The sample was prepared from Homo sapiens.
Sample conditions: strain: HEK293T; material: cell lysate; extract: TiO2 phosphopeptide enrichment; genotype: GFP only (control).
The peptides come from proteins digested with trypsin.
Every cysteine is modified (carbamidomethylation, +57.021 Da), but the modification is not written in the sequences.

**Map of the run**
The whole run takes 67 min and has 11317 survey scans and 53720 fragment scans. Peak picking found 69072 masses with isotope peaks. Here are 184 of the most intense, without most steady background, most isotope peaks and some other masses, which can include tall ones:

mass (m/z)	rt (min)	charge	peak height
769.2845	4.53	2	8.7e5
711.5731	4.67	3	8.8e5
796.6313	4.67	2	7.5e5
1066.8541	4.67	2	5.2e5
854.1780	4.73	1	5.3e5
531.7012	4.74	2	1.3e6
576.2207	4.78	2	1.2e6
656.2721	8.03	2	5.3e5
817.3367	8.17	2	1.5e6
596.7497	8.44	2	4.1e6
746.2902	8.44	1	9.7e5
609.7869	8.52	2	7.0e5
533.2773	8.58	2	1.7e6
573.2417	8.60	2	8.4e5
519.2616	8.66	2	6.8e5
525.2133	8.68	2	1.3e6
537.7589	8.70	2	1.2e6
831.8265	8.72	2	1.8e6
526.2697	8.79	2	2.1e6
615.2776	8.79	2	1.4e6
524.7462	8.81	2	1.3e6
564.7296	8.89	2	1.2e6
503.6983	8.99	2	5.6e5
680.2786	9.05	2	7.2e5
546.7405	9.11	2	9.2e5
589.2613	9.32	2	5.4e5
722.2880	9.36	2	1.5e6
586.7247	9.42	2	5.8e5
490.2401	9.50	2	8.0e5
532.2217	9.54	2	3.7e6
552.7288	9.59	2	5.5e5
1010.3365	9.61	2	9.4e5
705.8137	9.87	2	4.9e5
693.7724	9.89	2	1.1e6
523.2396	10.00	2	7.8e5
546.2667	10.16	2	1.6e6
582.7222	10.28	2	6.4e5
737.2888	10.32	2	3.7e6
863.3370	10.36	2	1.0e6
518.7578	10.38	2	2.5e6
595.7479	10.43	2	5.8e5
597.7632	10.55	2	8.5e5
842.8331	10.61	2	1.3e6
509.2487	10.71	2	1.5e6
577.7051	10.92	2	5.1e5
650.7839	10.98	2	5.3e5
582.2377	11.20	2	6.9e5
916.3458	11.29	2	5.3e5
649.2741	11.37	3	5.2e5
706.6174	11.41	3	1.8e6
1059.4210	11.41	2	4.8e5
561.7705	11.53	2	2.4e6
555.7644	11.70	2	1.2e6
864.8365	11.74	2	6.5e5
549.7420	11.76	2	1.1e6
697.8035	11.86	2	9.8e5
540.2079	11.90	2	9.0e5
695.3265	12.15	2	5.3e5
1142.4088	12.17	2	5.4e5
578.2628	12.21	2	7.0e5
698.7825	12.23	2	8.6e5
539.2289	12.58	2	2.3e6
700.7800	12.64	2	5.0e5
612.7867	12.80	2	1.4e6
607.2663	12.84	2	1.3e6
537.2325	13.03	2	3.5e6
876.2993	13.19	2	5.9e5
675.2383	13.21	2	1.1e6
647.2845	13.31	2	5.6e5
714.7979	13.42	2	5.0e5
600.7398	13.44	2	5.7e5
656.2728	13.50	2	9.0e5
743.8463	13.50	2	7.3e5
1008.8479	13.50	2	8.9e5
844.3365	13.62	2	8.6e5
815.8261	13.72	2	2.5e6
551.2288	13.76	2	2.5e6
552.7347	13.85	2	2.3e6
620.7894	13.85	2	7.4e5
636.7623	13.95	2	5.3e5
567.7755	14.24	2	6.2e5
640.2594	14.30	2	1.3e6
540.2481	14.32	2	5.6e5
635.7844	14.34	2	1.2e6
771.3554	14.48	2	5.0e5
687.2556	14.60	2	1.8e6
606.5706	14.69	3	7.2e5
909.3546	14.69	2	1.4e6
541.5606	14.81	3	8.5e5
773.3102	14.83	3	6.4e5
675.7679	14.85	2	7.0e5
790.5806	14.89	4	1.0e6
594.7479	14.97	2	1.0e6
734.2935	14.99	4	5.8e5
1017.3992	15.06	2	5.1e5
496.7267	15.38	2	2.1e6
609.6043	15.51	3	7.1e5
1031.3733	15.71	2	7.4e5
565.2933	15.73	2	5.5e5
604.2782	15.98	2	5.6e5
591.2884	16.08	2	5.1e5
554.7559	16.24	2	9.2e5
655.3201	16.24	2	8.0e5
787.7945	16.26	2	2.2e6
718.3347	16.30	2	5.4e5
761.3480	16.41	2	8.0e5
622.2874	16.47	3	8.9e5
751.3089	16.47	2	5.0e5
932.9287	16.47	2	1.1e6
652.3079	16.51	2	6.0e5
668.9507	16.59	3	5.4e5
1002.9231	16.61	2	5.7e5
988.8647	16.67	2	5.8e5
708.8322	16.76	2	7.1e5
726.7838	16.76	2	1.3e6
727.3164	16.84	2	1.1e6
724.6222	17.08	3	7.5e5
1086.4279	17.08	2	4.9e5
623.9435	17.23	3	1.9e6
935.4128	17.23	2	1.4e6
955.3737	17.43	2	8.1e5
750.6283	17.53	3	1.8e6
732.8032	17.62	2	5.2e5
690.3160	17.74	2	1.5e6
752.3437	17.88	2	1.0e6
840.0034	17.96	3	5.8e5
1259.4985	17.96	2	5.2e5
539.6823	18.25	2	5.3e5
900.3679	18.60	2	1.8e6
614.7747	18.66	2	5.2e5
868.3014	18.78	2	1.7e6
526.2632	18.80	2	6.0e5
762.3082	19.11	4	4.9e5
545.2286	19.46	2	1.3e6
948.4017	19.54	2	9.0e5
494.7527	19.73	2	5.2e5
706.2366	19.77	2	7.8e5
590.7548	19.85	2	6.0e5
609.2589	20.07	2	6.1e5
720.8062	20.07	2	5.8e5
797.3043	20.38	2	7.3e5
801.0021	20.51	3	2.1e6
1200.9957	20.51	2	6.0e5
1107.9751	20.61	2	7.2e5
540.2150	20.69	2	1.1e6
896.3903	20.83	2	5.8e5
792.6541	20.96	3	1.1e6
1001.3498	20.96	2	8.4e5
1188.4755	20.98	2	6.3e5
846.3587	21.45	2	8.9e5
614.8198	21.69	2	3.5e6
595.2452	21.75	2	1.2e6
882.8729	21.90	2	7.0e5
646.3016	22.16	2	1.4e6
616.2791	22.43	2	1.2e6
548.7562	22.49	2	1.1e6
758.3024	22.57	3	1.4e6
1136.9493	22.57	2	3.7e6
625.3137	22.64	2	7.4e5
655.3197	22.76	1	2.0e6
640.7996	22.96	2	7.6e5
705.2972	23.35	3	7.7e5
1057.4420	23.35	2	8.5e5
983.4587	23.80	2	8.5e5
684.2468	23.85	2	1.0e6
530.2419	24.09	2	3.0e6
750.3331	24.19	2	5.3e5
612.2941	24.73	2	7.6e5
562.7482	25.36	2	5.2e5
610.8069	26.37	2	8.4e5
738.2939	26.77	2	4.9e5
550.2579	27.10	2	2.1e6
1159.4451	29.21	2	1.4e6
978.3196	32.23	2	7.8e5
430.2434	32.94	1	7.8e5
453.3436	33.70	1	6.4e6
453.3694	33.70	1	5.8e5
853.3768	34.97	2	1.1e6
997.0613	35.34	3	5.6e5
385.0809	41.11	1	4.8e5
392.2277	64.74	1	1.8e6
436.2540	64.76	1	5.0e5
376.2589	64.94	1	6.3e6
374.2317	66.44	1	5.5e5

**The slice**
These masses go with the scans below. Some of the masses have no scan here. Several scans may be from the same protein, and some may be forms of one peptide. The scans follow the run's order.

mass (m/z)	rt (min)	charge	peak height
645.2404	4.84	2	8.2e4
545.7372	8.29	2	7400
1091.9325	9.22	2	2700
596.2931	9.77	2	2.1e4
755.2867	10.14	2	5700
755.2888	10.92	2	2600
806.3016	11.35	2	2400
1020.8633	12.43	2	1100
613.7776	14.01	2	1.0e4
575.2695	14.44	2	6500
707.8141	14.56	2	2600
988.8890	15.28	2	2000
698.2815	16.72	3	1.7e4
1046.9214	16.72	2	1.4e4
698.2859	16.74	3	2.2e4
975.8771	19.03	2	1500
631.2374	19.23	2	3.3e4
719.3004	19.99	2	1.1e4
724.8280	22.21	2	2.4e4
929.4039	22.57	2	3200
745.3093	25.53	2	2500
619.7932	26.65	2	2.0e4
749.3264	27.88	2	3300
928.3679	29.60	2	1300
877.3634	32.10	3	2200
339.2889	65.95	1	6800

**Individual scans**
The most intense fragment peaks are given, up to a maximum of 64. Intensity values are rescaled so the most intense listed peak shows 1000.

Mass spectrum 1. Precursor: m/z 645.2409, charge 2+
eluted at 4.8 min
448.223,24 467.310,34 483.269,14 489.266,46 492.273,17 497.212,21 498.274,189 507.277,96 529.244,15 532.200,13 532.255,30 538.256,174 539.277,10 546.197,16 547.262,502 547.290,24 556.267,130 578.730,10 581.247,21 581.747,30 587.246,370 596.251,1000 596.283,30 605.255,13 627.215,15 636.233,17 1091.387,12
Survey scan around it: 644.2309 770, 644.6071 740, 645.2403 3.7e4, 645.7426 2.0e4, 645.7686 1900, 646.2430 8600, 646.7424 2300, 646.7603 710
Candidate: unidentified

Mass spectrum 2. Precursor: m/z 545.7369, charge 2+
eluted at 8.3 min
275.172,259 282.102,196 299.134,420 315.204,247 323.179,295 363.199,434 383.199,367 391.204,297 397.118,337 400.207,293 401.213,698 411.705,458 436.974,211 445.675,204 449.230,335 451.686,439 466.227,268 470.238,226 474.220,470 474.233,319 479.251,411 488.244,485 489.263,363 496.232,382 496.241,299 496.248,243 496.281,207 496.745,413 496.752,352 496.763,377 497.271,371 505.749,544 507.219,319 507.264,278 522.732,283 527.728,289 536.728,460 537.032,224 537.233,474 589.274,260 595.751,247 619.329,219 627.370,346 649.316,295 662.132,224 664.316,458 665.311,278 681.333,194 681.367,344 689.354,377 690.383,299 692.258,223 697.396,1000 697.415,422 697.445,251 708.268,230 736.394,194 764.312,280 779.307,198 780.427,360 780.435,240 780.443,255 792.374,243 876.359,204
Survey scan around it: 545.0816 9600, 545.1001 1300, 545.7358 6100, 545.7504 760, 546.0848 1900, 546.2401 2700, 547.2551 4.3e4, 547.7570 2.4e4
Candidate: unknown

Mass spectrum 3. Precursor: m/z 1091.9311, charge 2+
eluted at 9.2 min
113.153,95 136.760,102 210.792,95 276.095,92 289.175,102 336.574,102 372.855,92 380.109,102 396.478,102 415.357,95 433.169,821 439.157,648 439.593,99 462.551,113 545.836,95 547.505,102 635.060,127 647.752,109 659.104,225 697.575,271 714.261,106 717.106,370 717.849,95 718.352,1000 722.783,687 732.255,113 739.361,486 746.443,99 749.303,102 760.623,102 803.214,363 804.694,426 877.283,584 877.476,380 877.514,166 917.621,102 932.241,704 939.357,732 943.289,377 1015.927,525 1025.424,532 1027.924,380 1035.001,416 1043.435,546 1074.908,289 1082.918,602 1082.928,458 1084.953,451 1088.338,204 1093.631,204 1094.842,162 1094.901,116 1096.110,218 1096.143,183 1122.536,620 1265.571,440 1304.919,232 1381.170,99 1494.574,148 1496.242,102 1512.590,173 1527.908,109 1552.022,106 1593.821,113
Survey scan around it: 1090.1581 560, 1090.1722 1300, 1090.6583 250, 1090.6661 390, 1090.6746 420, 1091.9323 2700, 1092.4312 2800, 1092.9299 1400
Candidate: SSGNSSS[+79.9663]SGSGSGSTSAGSSSPGAR (prob. 0.20); SSGNSSSS[+79.9663]GSGSGSTSAGSSSPGAR (prob. 0.10); SSGNSS[+79.9663]SSGSGSGSTSAGSSSPGAR (prob. 0.05); SSGNSSSSGS[+79.9663]GSGSTSAGSSSPGAR (prob. 0.05)
Matched peaks for the first candidate:
ion	m/z
b(5)	433.169
y(8)	718.352
precursor-H2O++	1082.918
y(15)	1265.571

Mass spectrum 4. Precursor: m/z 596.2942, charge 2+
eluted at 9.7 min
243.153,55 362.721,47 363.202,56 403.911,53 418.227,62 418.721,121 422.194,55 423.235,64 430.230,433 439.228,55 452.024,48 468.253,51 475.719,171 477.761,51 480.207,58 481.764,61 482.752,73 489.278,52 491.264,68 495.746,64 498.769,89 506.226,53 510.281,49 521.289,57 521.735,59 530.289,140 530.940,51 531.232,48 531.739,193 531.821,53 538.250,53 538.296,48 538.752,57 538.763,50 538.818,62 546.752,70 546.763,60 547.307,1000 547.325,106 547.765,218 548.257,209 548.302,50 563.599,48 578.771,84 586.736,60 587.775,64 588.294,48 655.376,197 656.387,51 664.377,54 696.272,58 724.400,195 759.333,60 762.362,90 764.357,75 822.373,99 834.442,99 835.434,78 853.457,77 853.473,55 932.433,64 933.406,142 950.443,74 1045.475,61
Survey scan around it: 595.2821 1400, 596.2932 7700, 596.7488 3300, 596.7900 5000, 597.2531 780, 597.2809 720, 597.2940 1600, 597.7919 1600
Candidate: LQQS[+79.9663]PKPGEK (prob. 0.99)
Matched peaks:
ion	m/z
y(4)	430.230
b(4)-H3PO4	439.228
y(8)++	475.719
y(9)-NH3++	531.232
precursor-H3PO4++	547.307
precursor-NH3++	587.775
y(6)	655.376
b(6)-H3PO4	664.377
y(7)-H3PO4	724.400
b(6)	762.362
y(7)	822.373
y(8)-H2O	932.433
y(8)-NH3	933.406
y(8)	950.443
b(9)	1045.475

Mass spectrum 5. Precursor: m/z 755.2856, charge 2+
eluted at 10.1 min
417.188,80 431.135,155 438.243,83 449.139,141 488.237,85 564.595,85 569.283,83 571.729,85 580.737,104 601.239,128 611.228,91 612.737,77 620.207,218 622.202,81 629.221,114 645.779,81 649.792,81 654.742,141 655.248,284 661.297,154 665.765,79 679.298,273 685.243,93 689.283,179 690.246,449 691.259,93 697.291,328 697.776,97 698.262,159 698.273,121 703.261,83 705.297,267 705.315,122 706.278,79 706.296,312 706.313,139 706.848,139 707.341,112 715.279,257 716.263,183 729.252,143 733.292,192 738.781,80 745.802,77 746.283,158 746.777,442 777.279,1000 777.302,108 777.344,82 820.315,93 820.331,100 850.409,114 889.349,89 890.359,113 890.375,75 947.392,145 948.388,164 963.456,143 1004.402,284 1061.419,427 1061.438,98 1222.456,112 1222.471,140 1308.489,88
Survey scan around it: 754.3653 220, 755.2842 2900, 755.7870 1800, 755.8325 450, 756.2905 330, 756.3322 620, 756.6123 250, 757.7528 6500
Candidate: NSSCGGGISSSS[+79.9663]SSR (prob. 0.30); NSSCGGGISSSSS[+79.9663]SR (prob. 0.30); NSSCGGGISSSSSS[+79.9663]R (prob. 0.25); NSSCGGGISSS[+79.9663]SSSR (prob. 0.10)
Matched peaks for the first candidate:
ion	m/z
b(4)-H2O	431.135
b(4)	449.139
y(12)++	611.228
b(7)	620.207
y(13)++	654.742
y(7)-H3PO4	679.298
y(6)	690.246
y(14)++	698.262
a(8)	705.297
precursor-H3PO4++	706.296
b(8)-H2O	715.279
b(8)-NH3	716.263
b(8)	733.292
precursor-H2O++	746.283
precursor-NH3++	746.777
y(7)	777.279
b(9)	820.331
b(10)-H2O	889.349
y(8)	890.359
y(9)	947.392
y(9) M+1	948.388
y(11)-H3PO4	963.456
y(10)	1004.402
y(11)	1061.419
y(13)	1308.489

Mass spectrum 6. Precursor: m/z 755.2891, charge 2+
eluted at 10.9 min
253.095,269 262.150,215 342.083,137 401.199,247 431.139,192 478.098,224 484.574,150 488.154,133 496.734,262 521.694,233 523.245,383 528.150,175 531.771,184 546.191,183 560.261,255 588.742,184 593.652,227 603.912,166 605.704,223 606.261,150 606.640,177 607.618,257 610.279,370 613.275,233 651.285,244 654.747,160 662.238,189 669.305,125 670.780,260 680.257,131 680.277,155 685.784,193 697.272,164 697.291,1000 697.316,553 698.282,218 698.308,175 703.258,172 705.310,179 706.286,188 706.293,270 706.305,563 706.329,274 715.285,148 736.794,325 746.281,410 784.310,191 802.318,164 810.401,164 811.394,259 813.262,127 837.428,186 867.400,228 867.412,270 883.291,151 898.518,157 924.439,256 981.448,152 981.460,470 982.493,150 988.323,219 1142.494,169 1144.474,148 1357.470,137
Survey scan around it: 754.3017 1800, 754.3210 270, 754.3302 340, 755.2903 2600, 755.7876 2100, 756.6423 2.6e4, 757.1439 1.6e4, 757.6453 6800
Candidate: NSS[+79.9663]CGGGISSSSSSR (prob. 0.60); NS[+79.9663]SCGGGISSSSSSR (prob. 0.40)
Matched peaks for the first candidate:
ion	m/z
y(2)	262.150
b(4)-H3PO4	431.139
b(5)-H3PO4	488.154
y(5)	523.245
y(6)	610.279
y(13)++	654.747
y(7)-NH3	680.277
y(7)	697.316
precursor-H3PO4++	706.293
b(8)-H3PO4	715.285
precursor-H2O++	746.281
b(9)-H3PO4	802.318
y(8)	810.401
b(8)	813.262
y(9)	867.412
y(10)	924.439
y(11)	981.460

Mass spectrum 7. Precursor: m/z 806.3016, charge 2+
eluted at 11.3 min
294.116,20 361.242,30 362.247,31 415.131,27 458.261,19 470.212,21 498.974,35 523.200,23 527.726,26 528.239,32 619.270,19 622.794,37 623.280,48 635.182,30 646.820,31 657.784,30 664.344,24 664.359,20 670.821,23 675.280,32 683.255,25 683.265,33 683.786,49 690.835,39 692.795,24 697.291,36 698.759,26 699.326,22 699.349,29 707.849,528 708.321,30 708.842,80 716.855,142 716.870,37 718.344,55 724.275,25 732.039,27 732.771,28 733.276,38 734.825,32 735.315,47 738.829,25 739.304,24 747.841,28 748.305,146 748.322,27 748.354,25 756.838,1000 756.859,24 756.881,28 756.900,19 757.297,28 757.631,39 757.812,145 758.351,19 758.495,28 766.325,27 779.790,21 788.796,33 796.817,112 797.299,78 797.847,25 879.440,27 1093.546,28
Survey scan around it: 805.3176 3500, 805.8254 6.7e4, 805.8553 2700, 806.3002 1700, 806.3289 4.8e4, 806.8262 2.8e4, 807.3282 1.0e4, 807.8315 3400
Candidate: no reliable match

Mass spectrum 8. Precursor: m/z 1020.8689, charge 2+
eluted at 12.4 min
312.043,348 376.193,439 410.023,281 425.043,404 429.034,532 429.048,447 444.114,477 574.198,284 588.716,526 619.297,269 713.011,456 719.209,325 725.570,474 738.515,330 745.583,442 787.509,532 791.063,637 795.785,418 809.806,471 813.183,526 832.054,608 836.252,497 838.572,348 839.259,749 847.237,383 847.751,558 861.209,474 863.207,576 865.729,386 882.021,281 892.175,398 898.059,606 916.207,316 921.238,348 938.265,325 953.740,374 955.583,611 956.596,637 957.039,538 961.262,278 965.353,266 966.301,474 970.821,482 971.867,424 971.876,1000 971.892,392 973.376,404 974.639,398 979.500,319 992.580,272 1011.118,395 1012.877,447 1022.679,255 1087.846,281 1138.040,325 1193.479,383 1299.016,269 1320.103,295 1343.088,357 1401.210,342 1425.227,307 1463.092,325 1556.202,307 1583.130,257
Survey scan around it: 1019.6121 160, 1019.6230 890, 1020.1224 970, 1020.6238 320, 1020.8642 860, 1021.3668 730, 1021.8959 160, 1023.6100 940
Candidate: no confident match

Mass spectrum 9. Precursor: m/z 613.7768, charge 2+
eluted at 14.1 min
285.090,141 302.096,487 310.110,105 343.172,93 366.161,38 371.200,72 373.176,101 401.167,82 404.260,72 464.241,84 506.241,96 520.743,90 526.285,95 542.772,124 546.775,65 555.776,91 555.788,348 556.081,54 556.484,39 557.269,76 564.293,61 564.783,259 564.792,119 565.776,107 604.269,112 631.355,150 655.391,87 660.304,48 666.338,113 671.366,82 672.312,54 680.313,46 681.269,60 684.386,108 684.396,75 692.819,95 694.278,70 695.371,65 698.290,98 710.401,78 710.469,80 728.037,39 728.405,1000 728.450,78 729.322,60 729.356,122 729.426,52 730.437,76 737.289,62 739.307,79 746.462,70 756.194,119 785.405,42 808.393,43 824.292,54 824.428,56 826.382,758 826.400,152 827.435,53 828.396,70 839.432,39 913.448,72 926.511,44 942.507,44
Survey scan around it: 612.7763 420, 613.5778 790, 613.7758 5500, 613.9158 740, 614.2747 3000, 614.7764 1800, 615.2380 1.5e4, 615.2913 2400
Candidate: DADVPGTS[+79.9663]TRK (prob. 0.75); DADVPGT[+79.9663]STRK (prob. 0.10); DADVPGTST[+79.9663]RK (prob. 0.10)
Matched peaks for the first candidate:
ion	m/z
b(3)	302.096
b(4)	401.167
y(3)	404.260
y(9)++	520.743
precursor-H3PO4++	564.783
y(6)-H3PO4	631.355
y(5)	672.312
y(7)-H3PO4	728.405
y(6)	729.322
y(7)	826.382
y(9)-H3PO4	942.507

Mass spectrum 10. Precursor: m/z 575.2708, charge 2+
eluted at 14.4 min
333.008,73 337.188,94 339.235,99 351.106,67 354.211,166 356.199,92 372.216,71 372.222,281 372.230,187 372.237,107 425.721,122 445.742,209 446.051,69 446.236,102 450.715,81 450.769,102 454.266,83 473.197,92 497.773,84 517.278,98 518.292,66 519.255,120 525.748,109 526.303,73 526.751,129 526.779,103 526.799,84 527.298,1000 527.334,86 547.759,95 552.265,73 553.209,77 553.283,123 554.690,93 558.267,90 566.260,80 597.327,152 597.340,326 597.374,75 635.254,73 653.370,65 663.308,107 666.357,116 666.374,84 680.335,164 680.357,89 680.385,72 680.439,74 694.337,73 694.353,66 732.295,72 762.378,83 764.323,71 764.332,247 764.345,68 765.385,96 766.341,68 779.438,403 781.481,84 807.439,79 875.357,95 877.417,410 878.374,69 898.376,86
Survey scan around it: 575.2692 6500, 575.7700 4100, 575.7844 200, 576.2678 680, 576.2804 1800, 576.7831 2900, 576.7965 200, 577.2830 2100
Candidate: GSQLS[+79.9663]PQPQK (prob. 0.99)
Matched peaks:
ion	m/z
y(3)-H2O	354.211
y(3)	372.222
y(9)-H3PO4++	497.773
b(5)	553.209
precursor-H2O++	566.260
y(5)	597.340
y(6)-H3PO4	666.357
b(7)-H3PO4	680.335
y(6)	764.332
y(7)-H3PO4	779.438
b(8)	875.357
y(7)	877.417

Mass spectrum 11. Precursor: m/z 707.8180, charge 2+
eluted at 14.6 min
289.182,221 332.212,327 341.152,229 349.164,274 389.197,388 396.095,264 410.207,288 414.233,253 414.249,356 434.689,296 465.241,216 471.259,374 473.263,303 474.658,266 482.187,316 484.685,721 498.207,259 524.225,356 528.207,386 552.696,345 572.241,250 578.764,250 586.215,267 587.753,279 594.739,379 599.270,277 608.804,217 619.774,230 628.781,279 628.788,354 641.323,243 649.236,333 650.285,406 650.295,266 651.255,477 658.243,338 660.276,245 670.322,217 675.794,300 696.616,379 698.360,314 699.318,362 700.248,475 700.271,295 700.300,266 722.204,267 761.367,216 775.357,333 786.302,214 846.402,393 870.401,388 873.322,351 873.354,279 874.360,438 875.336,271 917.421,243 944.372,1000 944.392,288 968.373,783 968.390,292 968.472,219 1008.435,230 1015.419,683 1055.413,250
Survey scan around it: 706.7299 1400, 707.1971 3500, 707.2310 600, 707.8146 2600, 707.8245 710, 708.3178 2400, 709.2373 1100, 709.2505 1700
Candidate: ASIQAASAES[+79.9663]SGQK (prob. 0.60); ASIQAASAESS[+79.9663]GQK (prob. 0.35)
Matched peaks for the first candidate:
ion	m/z
b(5)	471.259
y(11)++	572.241
y(5)	586.215
y(12)-H2O++	619.774
y(12)++	628.781
y(8)-H3PO4	775.357
y(7)	786.302
y(9)-H3PO4	846.402
y(8)	873.322
y(10)-H3PO4	917.421
y(9)	944.372
y(10)	1015.419

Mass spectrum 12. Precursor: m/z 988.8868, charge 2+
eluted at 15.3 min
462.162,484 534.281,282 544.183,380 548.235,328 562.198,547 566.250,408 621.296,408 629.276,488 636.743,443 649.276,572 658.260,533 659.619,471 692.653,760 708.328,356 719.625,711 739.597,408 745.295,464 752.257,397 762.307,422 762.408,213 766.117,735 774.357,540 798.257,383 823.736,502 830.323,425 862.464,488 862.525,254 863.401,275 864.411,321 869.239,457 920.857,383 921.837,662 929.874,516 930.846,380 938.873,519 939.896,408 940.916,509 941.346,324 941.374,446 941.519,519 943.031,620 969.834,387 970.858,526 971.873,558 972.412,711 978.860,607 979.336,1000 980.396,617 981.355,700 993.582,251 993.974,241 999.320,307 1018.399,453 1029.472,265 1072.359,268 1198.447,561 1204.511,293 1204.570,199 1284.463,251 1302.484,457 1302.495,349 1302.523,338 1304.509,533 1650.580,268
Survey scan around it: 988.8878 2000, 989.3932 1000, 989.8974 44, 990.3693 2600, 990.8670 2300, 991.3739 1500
Candidate: GDCQTLSEGS[+79.9663]PGSSQSGSR (prob. 0.60); GDCQTLS[+79.9663]EGSPGSSQSGSR (prob. 0.30)
Matched peaks for the first candidate:
ion	m/z
b(5)-H2O	544.183
b(5)	562.198
y(6)	621.296
b(6)-NH3	658.260
y(7)	708.328
b(7)-NH3	745.295
b(7)	762.307
precursor-H3PO4++	939.896
y(12)-NH3	1198.447
y(13)-H3PO4	1204.511
y(13)	1302.495

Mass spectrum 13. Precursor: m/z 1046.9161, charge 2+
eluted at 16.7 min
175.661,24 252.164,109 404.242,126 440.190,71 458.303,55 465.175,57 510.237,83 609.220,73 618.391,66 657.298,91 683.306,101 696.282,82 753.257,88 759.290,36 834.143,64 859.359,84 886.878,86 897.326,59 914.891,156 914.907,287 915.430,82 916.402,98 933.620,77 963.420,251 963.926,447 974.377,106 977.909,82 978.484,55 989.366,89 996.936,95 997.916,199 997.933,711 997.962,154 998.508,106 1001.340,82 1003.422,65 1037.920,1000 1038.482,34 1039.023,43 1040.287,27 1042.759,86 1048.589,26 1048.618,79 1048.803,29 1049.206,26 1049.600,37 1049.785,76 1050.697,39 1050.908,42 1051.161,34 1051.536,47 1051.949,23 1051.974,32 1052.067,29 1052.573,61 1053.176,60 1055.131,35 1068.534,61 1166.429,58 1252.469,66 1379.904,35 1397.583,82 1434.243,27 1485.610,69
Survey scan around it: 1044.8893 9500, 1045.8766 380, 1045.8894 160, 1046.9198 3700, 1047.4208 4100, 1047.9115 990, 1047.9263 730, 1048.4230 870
Candidate: S[+79.9663]PISSGSGGSHMSGTSSSSGMK (prob. 0.90)
Matched peaks:
ion	m/z
b(4)	465.175
b(6)	609.220
y(7)	683.306
b(20)-H3PO4++	859.359
b(10)	897.326
y(20)++	914.891
y(21)++	963.420
y(21)++ M+1	963.926
precursor-H3PO4++	997.933
precursor-H2O++	1037.920
b(13)	1252.469
y(15)	1397.583

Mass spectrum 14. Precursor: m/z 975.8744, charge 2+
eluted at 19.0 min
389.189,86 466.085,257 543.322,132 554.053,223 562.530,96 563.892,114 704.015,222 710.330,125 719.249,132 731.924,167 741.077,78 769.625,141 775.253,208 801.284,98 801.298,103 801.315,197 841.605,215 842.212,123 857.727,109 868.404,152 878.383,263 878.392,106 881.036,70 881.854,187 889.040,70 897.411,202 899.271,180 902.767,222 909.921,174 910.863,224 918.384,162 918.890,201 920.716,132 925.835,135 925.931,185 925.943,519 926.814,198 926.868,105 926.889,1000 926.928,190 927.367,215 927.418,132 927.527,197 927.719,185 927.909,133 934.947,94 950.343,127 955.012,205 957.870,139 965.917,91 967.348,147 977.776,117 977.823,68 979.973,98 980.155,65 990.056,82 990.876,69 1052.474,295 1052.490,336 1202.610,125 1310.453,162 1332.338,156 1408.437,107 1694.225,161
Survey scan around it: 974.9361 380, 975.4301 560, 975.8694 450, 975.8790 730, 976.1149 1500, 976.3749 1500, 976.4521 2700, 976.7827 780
Candidate: RYS[+79.9663]SSGT[+79.9663]PSSAS[+79.9663]PALSR (prob. 0.15); RY[+79.9663]SSSGT[+79.9663]PSSAS[+79.9663]PALSR (prob. 0.10); RYS[+79.9663]S[+79.9663]SGTPSSAS[+79.9663]PALSR (prob. 0.05); RYS[+79.9663]SS[+79.9663]GTPSSAS[+79.9663]PALSR (prob. 0.05)
Matched peaks for the first candidate:
ion	m/z
b(3)-H3PO4	389.189
y(5)	543.322
y(6)	710.330
b(7)-H3PO4	801.298
y(8)	868.404
b(7)	899.271
precursor-H3PO4++	926.889
precursor-NH3++	967.348
y(10)	1052.474
b(12)-H3PO4	1310.453
b(12)	1408.437

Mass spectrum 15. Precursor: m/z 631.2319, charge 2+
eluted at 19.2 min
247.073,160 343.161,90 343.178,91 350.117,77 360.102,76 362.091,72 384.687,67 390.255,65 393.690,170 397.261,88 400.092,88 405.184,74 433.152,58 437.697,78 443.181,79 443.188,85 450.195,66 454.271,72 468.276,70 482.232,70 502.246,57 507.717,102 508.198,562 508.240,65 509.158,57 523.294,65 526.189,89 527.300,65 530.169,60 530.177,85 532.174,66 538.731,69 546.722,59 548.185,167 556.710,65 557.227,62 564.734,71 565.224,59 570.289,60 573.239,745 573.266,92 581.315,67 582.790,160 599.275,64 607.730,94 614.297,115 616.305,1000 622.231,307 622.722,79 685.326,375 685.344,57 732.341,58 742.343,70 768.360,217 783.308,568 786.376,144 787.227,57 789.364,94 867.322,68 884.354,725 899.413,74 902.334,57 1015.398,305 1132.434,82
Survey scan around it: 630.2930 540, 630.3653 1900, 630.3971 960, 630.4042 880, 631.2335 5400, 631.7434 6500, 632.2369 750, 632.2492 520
Candidate: MDMTS[+79.9663]PEQSR (prob. 0.98)
Matched peaks:
ion	m/z
b(2)	247.073
y(6)-H3PO4++	343.161
a(3)	350.117
b(3)-H2O	360.102
y(7)-H3PO4++	393.690
MTS[+79.9663] internal	400.092
y(8)++	508.198
b(5)-H3PO4	548.185
y(9)-H2O++	556.710
y(5)-NH3	599.275
y(5)	616.305
precursor-H2O++	622.231
precursor-NH3++	622.722
y(6)-H3PO4	685.326
y(6)	783.308
y(7)-H3PO4	786.376
y(7)-NH3	867.322
y(7)	884.354
b(8)-H3PO4	902.334
y(8)	1015.398

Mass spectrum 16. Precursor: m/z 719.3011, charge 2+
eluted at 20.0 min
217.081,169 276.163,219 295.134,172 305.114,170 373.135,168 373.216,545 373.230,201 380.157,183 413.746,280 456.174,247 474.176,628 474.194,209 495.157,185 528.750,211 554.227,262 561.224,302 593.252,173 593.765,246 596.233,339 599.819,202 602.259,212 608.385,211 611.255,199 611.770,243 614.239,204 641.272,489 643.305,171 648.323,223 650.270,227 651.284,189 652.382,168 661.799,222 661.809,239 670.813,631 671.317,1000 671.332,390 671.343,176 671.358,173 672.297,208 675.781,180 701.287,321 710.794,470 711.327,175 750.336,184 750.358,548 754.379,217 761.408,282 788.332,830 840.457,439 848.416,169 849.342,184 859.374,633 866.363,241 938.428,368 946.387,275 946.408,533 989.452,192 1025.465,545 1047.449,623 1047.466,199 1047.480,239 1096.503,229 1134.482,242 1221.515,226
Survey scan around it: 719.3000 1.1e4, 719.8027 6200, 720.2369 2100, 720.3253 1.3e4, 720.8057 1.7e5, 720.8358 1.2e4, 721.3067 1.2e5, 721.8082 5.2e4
Candidate: SESSTSAFST[+79.9663]PTR (prob. 0.85); SESSTSAFS[+79.9663]TPTR (prob. 0.10)
Matched peaks for the first candidate:
ion	m/z
b(2)	217.081
y(2)	276.163
b(4)-H2O	373.135
y(3)	373.216
b(5)-H2O	474.176
y(4)	554.227
b(6)-H2O	561.224
y(11)-H2O++	602.259
y(11)++	611.255
y(5)	641.272
b(7)	650.270
y(12)++	675.781
precursor-NH3++	710.794
y(7)-H3PO4	761.408
y(6)	788.332
y(8)-H3PO4	848.416
y(7)	859.374
b(9)-H2O	866.363
y(8)	946.408
y(9)	1047.449
y(10)	1134.482
y(11)	1221.515

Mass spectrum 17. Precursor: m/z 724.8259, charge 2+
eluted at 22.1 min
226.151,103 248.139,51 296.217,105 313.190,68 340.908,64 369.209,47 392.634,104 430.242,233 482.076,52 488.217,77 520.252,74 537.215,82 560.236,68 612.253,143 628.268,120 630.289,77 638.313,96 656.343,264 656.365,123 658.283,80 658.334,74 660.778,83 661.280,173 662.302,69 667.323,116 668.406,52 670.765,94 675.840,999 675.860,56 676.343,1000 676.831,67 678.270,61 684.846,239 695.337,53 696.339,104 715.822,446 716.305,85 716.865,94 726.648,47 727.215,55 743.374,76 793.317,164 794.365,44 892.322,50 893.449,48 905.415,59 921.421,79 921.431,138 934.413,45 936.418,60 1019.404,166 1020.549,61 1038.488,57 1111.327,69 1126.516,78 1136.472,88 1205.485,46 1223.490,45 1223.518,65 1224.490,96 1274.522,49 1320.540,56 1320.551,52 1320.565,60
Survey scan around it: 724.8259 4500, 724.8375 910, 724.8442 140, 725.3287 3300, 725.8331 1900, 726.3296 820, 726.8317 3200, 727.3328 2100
Candidate: KPSPS[+79.9663]ESPEPWK (prob. 0.80); KPSPSES[+79.9663]PEPWK (prob. 0.15)
Matched peaks for the first candidate:
ion	m/z
b(2)	226.151
b(3)	313.190
y(3)	430.242
y(10)++	612.253
y(5)	656.343
y(11)++	660.778
precursor-H3PO4++	675.840
precursor-H3PO4++ M+1	676.343
b(7)-H3PO4	695.337
precursor-H2O++	715.822
precursor-NH3++	716.305
y(6)	743.374
b(7)	793.317
b(9)-H3PO4	921.431
b(9)	1019.404
y(9)-H3PO4	1038.488
y(9)	1136.472
y(10)-H2O	1205.485
y(10)	1223.490
y(11)	1320.551

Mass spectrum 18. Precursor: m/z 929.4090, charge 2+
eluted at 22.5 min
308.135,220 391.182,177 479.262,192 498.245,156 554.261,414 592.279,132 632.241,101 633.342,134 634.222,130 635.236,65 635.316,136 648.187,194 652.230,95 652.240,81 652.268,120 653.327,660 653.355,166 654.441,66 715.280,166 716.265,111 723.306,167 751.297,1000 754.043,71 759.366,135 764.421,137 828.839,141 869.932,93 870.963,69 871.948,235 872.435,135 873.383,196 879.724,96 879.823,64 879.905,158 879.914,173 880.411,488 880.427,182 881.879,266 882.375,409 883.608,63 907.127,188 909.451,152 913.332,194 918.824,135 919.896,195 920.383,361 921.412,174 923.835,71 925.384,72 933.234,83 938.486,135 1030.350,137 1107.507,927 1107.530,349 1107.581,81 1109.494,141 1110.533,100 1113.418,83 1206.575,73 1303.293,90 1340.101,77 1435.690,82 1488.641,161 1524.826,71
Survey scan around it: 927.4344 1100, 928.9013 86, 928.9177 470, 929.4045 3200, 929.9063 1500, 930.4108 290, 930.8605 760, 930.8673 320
Candidate: S[+79.9663]PASTQVPCSSTTAEVR (prob. 0.55)
Matched peaks:
ion	m/z
y(10)++	554.261
b(6)-H2O	634.222
b(6)	652.230
b(7)-H3PO4	653.327
a(7)	723.306
b(7)	751.297
precursor-H3PO4++	880.411
precursor-H2O++	920.383
y(10)	1107.507
y(11)	1206.575
y(13)	1435.690

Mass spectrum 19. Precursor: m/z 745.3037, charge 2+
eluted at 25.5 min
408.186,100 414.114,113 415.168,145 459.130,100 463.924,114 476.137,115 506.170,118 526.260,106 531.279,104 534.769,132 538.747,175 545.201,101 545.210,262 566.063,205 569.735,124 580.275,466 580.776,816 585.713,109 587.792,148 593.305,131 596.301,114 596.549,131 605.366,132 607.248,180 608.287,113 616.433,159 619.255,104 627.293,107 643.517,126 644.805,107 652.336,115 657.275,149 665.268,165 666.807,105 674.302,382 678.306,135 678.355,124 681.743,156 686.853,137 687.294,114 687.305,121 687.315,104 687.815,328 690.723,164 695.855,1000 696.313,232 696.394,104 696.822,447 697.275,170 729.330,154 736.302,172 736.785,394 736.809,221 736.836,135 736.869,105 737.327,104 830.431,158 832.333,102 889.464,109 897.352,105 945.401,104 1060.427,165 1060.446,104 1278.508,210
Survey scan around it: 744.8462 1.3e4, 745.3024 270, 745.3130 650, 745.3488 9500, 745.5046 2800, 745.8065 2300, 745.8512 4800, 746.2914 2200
Candidate: PNSMDTANTS[+79.9663]PFK (prob. 0.25)
Matched peaks:
ion	m/z
b(5)	545.201
precursor-H3PO4++	696.313
precursor-H2O++	736.302
precursor-NH3++	736.785
precursor-H2O++ M+1	736.809
y(8)	945.401
y(9)	1060.427
y(11)	1278.508

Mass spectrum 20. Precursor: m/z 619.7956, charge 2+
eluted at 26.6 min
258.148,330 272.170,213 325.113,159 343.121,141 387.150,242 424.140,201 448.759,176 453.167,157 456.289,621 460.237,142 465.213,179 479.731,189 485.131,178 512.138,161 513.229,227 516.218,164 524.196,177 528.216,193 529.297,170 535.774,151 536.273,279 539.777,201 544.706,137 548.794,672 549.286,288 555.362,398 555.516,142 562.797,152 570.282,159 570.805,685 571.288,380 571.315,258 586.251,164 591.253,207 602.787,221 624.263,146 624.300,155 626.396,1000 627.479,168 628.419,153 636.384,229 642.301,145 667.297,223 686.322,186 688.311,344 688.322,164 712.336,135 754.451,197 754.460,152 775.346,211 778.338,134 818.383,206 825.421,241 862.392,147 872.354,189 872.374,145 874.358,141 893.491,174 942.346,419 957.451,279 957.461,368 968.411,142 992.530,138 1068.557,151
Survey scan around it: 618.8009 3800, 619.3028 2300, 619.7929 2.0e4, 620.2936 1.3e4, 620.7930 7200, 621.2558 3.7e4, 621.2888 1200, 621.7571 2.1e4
Candidate: TS[+79.9663]SEQAVALPR (prob. 0.45); TSS[+79.9663]EQAVALPR (prob. 0.40); T[+79.9663]SSEQAVALPR (prob. 0.10)
Matched peaks for the first candidate:
ion	m/z
y(2)	272.170
b(4)-H3PO4	387.150
y(4)	456.289
b(4)	485.131
S[+79.9663]SEQ internal	512.138
y(5)	555.362
precursor-H3PO4++	570.805
b(6)-H3PO4	586.251
y(6)	626.396
y(7)	754.460

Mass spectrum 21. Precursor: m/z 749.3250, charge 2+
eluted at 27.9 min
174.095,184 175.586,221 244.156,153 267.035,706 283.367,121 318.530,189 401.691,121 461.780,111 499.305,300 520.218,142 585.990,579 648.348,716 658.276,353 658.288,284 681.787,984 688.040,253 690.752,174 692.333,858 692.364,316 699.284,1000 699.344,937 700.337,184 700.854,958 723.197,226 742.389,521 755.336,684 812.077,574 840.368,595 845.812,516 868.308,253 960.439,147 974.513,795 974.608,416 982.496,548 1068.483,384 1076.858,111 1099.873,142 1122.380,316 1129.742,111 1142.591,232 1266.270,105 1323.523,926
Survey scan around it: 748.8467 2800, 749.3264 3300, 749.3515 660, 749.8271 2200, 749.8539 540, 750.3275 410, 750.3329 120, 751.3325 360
Candidate: SPNMDISSS[+79.9663]PNIR (prob. 0.60); SPNMDIS[+79.9663]SSPNIR (prob. 0.15); SPNMDISS[+79.9663]SPNIR (prob. 0.15)
Matched peaks for the first candidate:
ion	m/z
y(4)	499.305
b(6)	658.288
precursor-H3PO4++	700.337
y(7)-H3PO4	742.389
y(7)	840.368
y(9)	1068.483
b(12)	1323.523

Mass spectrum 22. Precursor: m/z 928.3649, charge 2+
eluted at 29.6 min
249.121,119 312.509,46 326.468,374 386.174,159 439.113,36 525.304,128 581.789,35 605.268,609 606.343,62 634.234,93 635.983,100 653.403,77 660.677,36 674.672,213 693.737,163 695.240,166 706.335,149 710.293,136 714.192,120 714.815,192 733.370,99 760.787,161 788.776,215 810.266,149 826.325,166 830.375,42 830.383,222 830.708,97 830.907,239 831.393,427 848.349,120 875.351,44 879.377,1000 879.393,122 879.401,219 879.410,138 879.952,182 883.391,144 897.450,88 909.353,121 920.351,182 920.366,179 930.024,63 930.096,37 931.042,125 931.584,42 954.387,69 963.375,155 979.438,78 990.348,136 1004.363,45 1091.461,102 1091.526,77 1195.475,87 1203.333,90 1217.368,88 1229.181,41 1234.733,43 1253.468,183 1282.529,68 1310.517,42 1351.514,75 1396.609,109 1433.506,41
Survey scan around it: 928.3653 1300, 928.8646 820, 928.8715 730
Candidate: TFSFS[+79.9663]DDENKPPS[+79.9663]PK (prob. 0.65); T[+79.9663]FSFSDDENKPPS[+79.9663]PK (prob. 0.10); TFS[+79.9663]FSDDENKPPS[+79.9663]PK (prob. 0.10)
Matched peaks for the first candidate:
ion	m/z
b(2)	249.121
y(5)	605.268
y(6)	733.370
y(12)++	760.787
y(7)-NH3	830.383
precursor-H3PO4++	879.377
y(9)	1091.461

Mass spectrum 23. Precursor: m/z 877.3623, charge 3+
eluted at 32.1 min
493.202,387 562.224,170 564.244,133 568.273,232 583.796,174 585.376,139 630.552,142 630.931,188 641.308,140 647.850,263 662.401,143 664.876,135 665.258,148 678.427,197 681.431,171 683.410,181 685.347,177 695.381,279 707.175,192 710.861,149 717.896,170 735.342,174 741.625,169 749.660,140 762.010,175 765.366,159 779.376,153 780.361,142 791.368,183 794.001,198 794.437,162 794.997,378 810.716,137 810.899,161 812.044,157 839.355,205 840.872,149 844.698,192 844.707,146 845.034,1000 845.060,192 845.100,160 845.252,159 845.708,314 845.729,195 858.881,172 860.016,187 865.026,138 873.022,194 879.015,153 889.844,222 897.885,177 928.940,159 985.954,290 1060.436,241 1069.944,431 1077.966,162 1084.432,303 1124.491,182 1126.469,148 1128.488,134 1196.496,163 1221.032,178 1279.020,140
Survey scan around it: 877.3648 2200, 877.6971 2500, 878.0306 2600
Candidate: no confident match

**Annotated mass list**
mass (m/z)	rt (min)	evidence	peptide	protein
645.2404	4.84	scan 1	no label	-
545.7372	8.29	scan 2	no label	-
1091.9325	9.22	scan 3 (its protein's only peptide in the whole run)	SSGNSSS[+79.9663]SGSGSGSTSAGSSSPGAR (only a guess)	ASPH, if the peptide is right (rests on one peptide)
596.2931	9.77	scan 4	LQQS[+79.9663]PKPGEK	TRAF3IP1 (or a close relative)
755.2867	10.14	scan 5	NSSCGGGISSSS[+79.9663]SSR (site uncertain)	OSBPL11
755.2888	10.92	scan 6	NSS[+79.9663]CGGGISSSSSSR (site uncertain)	OSBPL11
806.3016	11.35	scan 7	no label	-
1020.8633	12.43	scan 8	no label	-
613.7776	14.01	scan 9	DADVPGTS[+79.9663]TRK (site uncertain)	PHIP
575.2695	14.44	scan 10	GSQLS[+79.9663]PQPQK	ALPK3
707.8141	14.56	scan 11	ASIQAASAES[+79.9663]SGQK (site uncertain)	DNTTIP2
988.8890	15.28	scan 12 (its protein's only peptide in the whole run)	GDCQTLSEGS[+79.9663]PGSSQSGSR (site uncertain)	TRIM37 (rests on one peptide)
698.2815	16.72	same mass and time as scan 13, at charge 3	S[+79.9663]PISSGSGGSHMSGTSSSSGMK	MED1
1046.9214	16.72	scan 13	S[+79.9663]PISSGSGGSHMSGTSSSSGMK	MED1
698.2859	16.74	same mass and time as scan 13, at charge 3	S[+79.9663]PISSGSGGSHMSGTSSSSGMK	MED1
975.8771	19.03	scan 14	RYS[+79.9663]SSGT[+79.9663]PSSAS[+79.9663]PALSR (only a guess)	NFATC4, if the peptide is right
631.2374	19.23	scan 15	MDMTS[+79.9663]PEQSR	CHAMP1
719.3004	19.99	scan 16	SESSTSAFST[+79.9663]PTR (site uncertain)	PHIP
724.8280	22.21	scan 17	KPSPS[+79.9663]ESPEPWK (site uncertain)	CHAMP1
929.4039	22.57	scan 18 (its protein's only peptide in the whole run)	S[+79.9663]PASTQVPCSSTTAEVR (uncertain)	C2CD3, if the peptide is right (rests on one peptide)
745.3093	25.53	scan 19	PNSMDTANTS[+79.9663]PFK (only a guess)	RASAL2, if the peptide is right
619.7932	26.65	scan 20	TS[+79.9663]SEQAVALPR (site uncertain)	NFATC4
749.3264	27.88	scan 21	SPNMDISSS[+79.9663]PNIR (site uncertain)	BRWD3
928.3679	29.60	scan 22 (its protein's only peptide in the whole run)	TFSFS[+79.9663]DDENKPPS[+79.9663]PK (site uncertain)	SFMBT1 (rests on one peptide)
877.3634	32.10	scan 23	no label	-
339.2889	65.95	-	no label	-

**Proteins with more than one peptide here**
- Scans 9 and 16: 2 peptides of PH-interacting protein (PHIP, Q8WWQ0). These scans cover residues 1289-1299 and 1471-1483 of its 1821 residues.
- Scans 15 and 17: 2 peptides of Chromosome alignment-maintaining phosphoprotein 1 (CHAMP1, Q96JM3). These scans cover residues 280-291 and 671-680 of its 812 residues.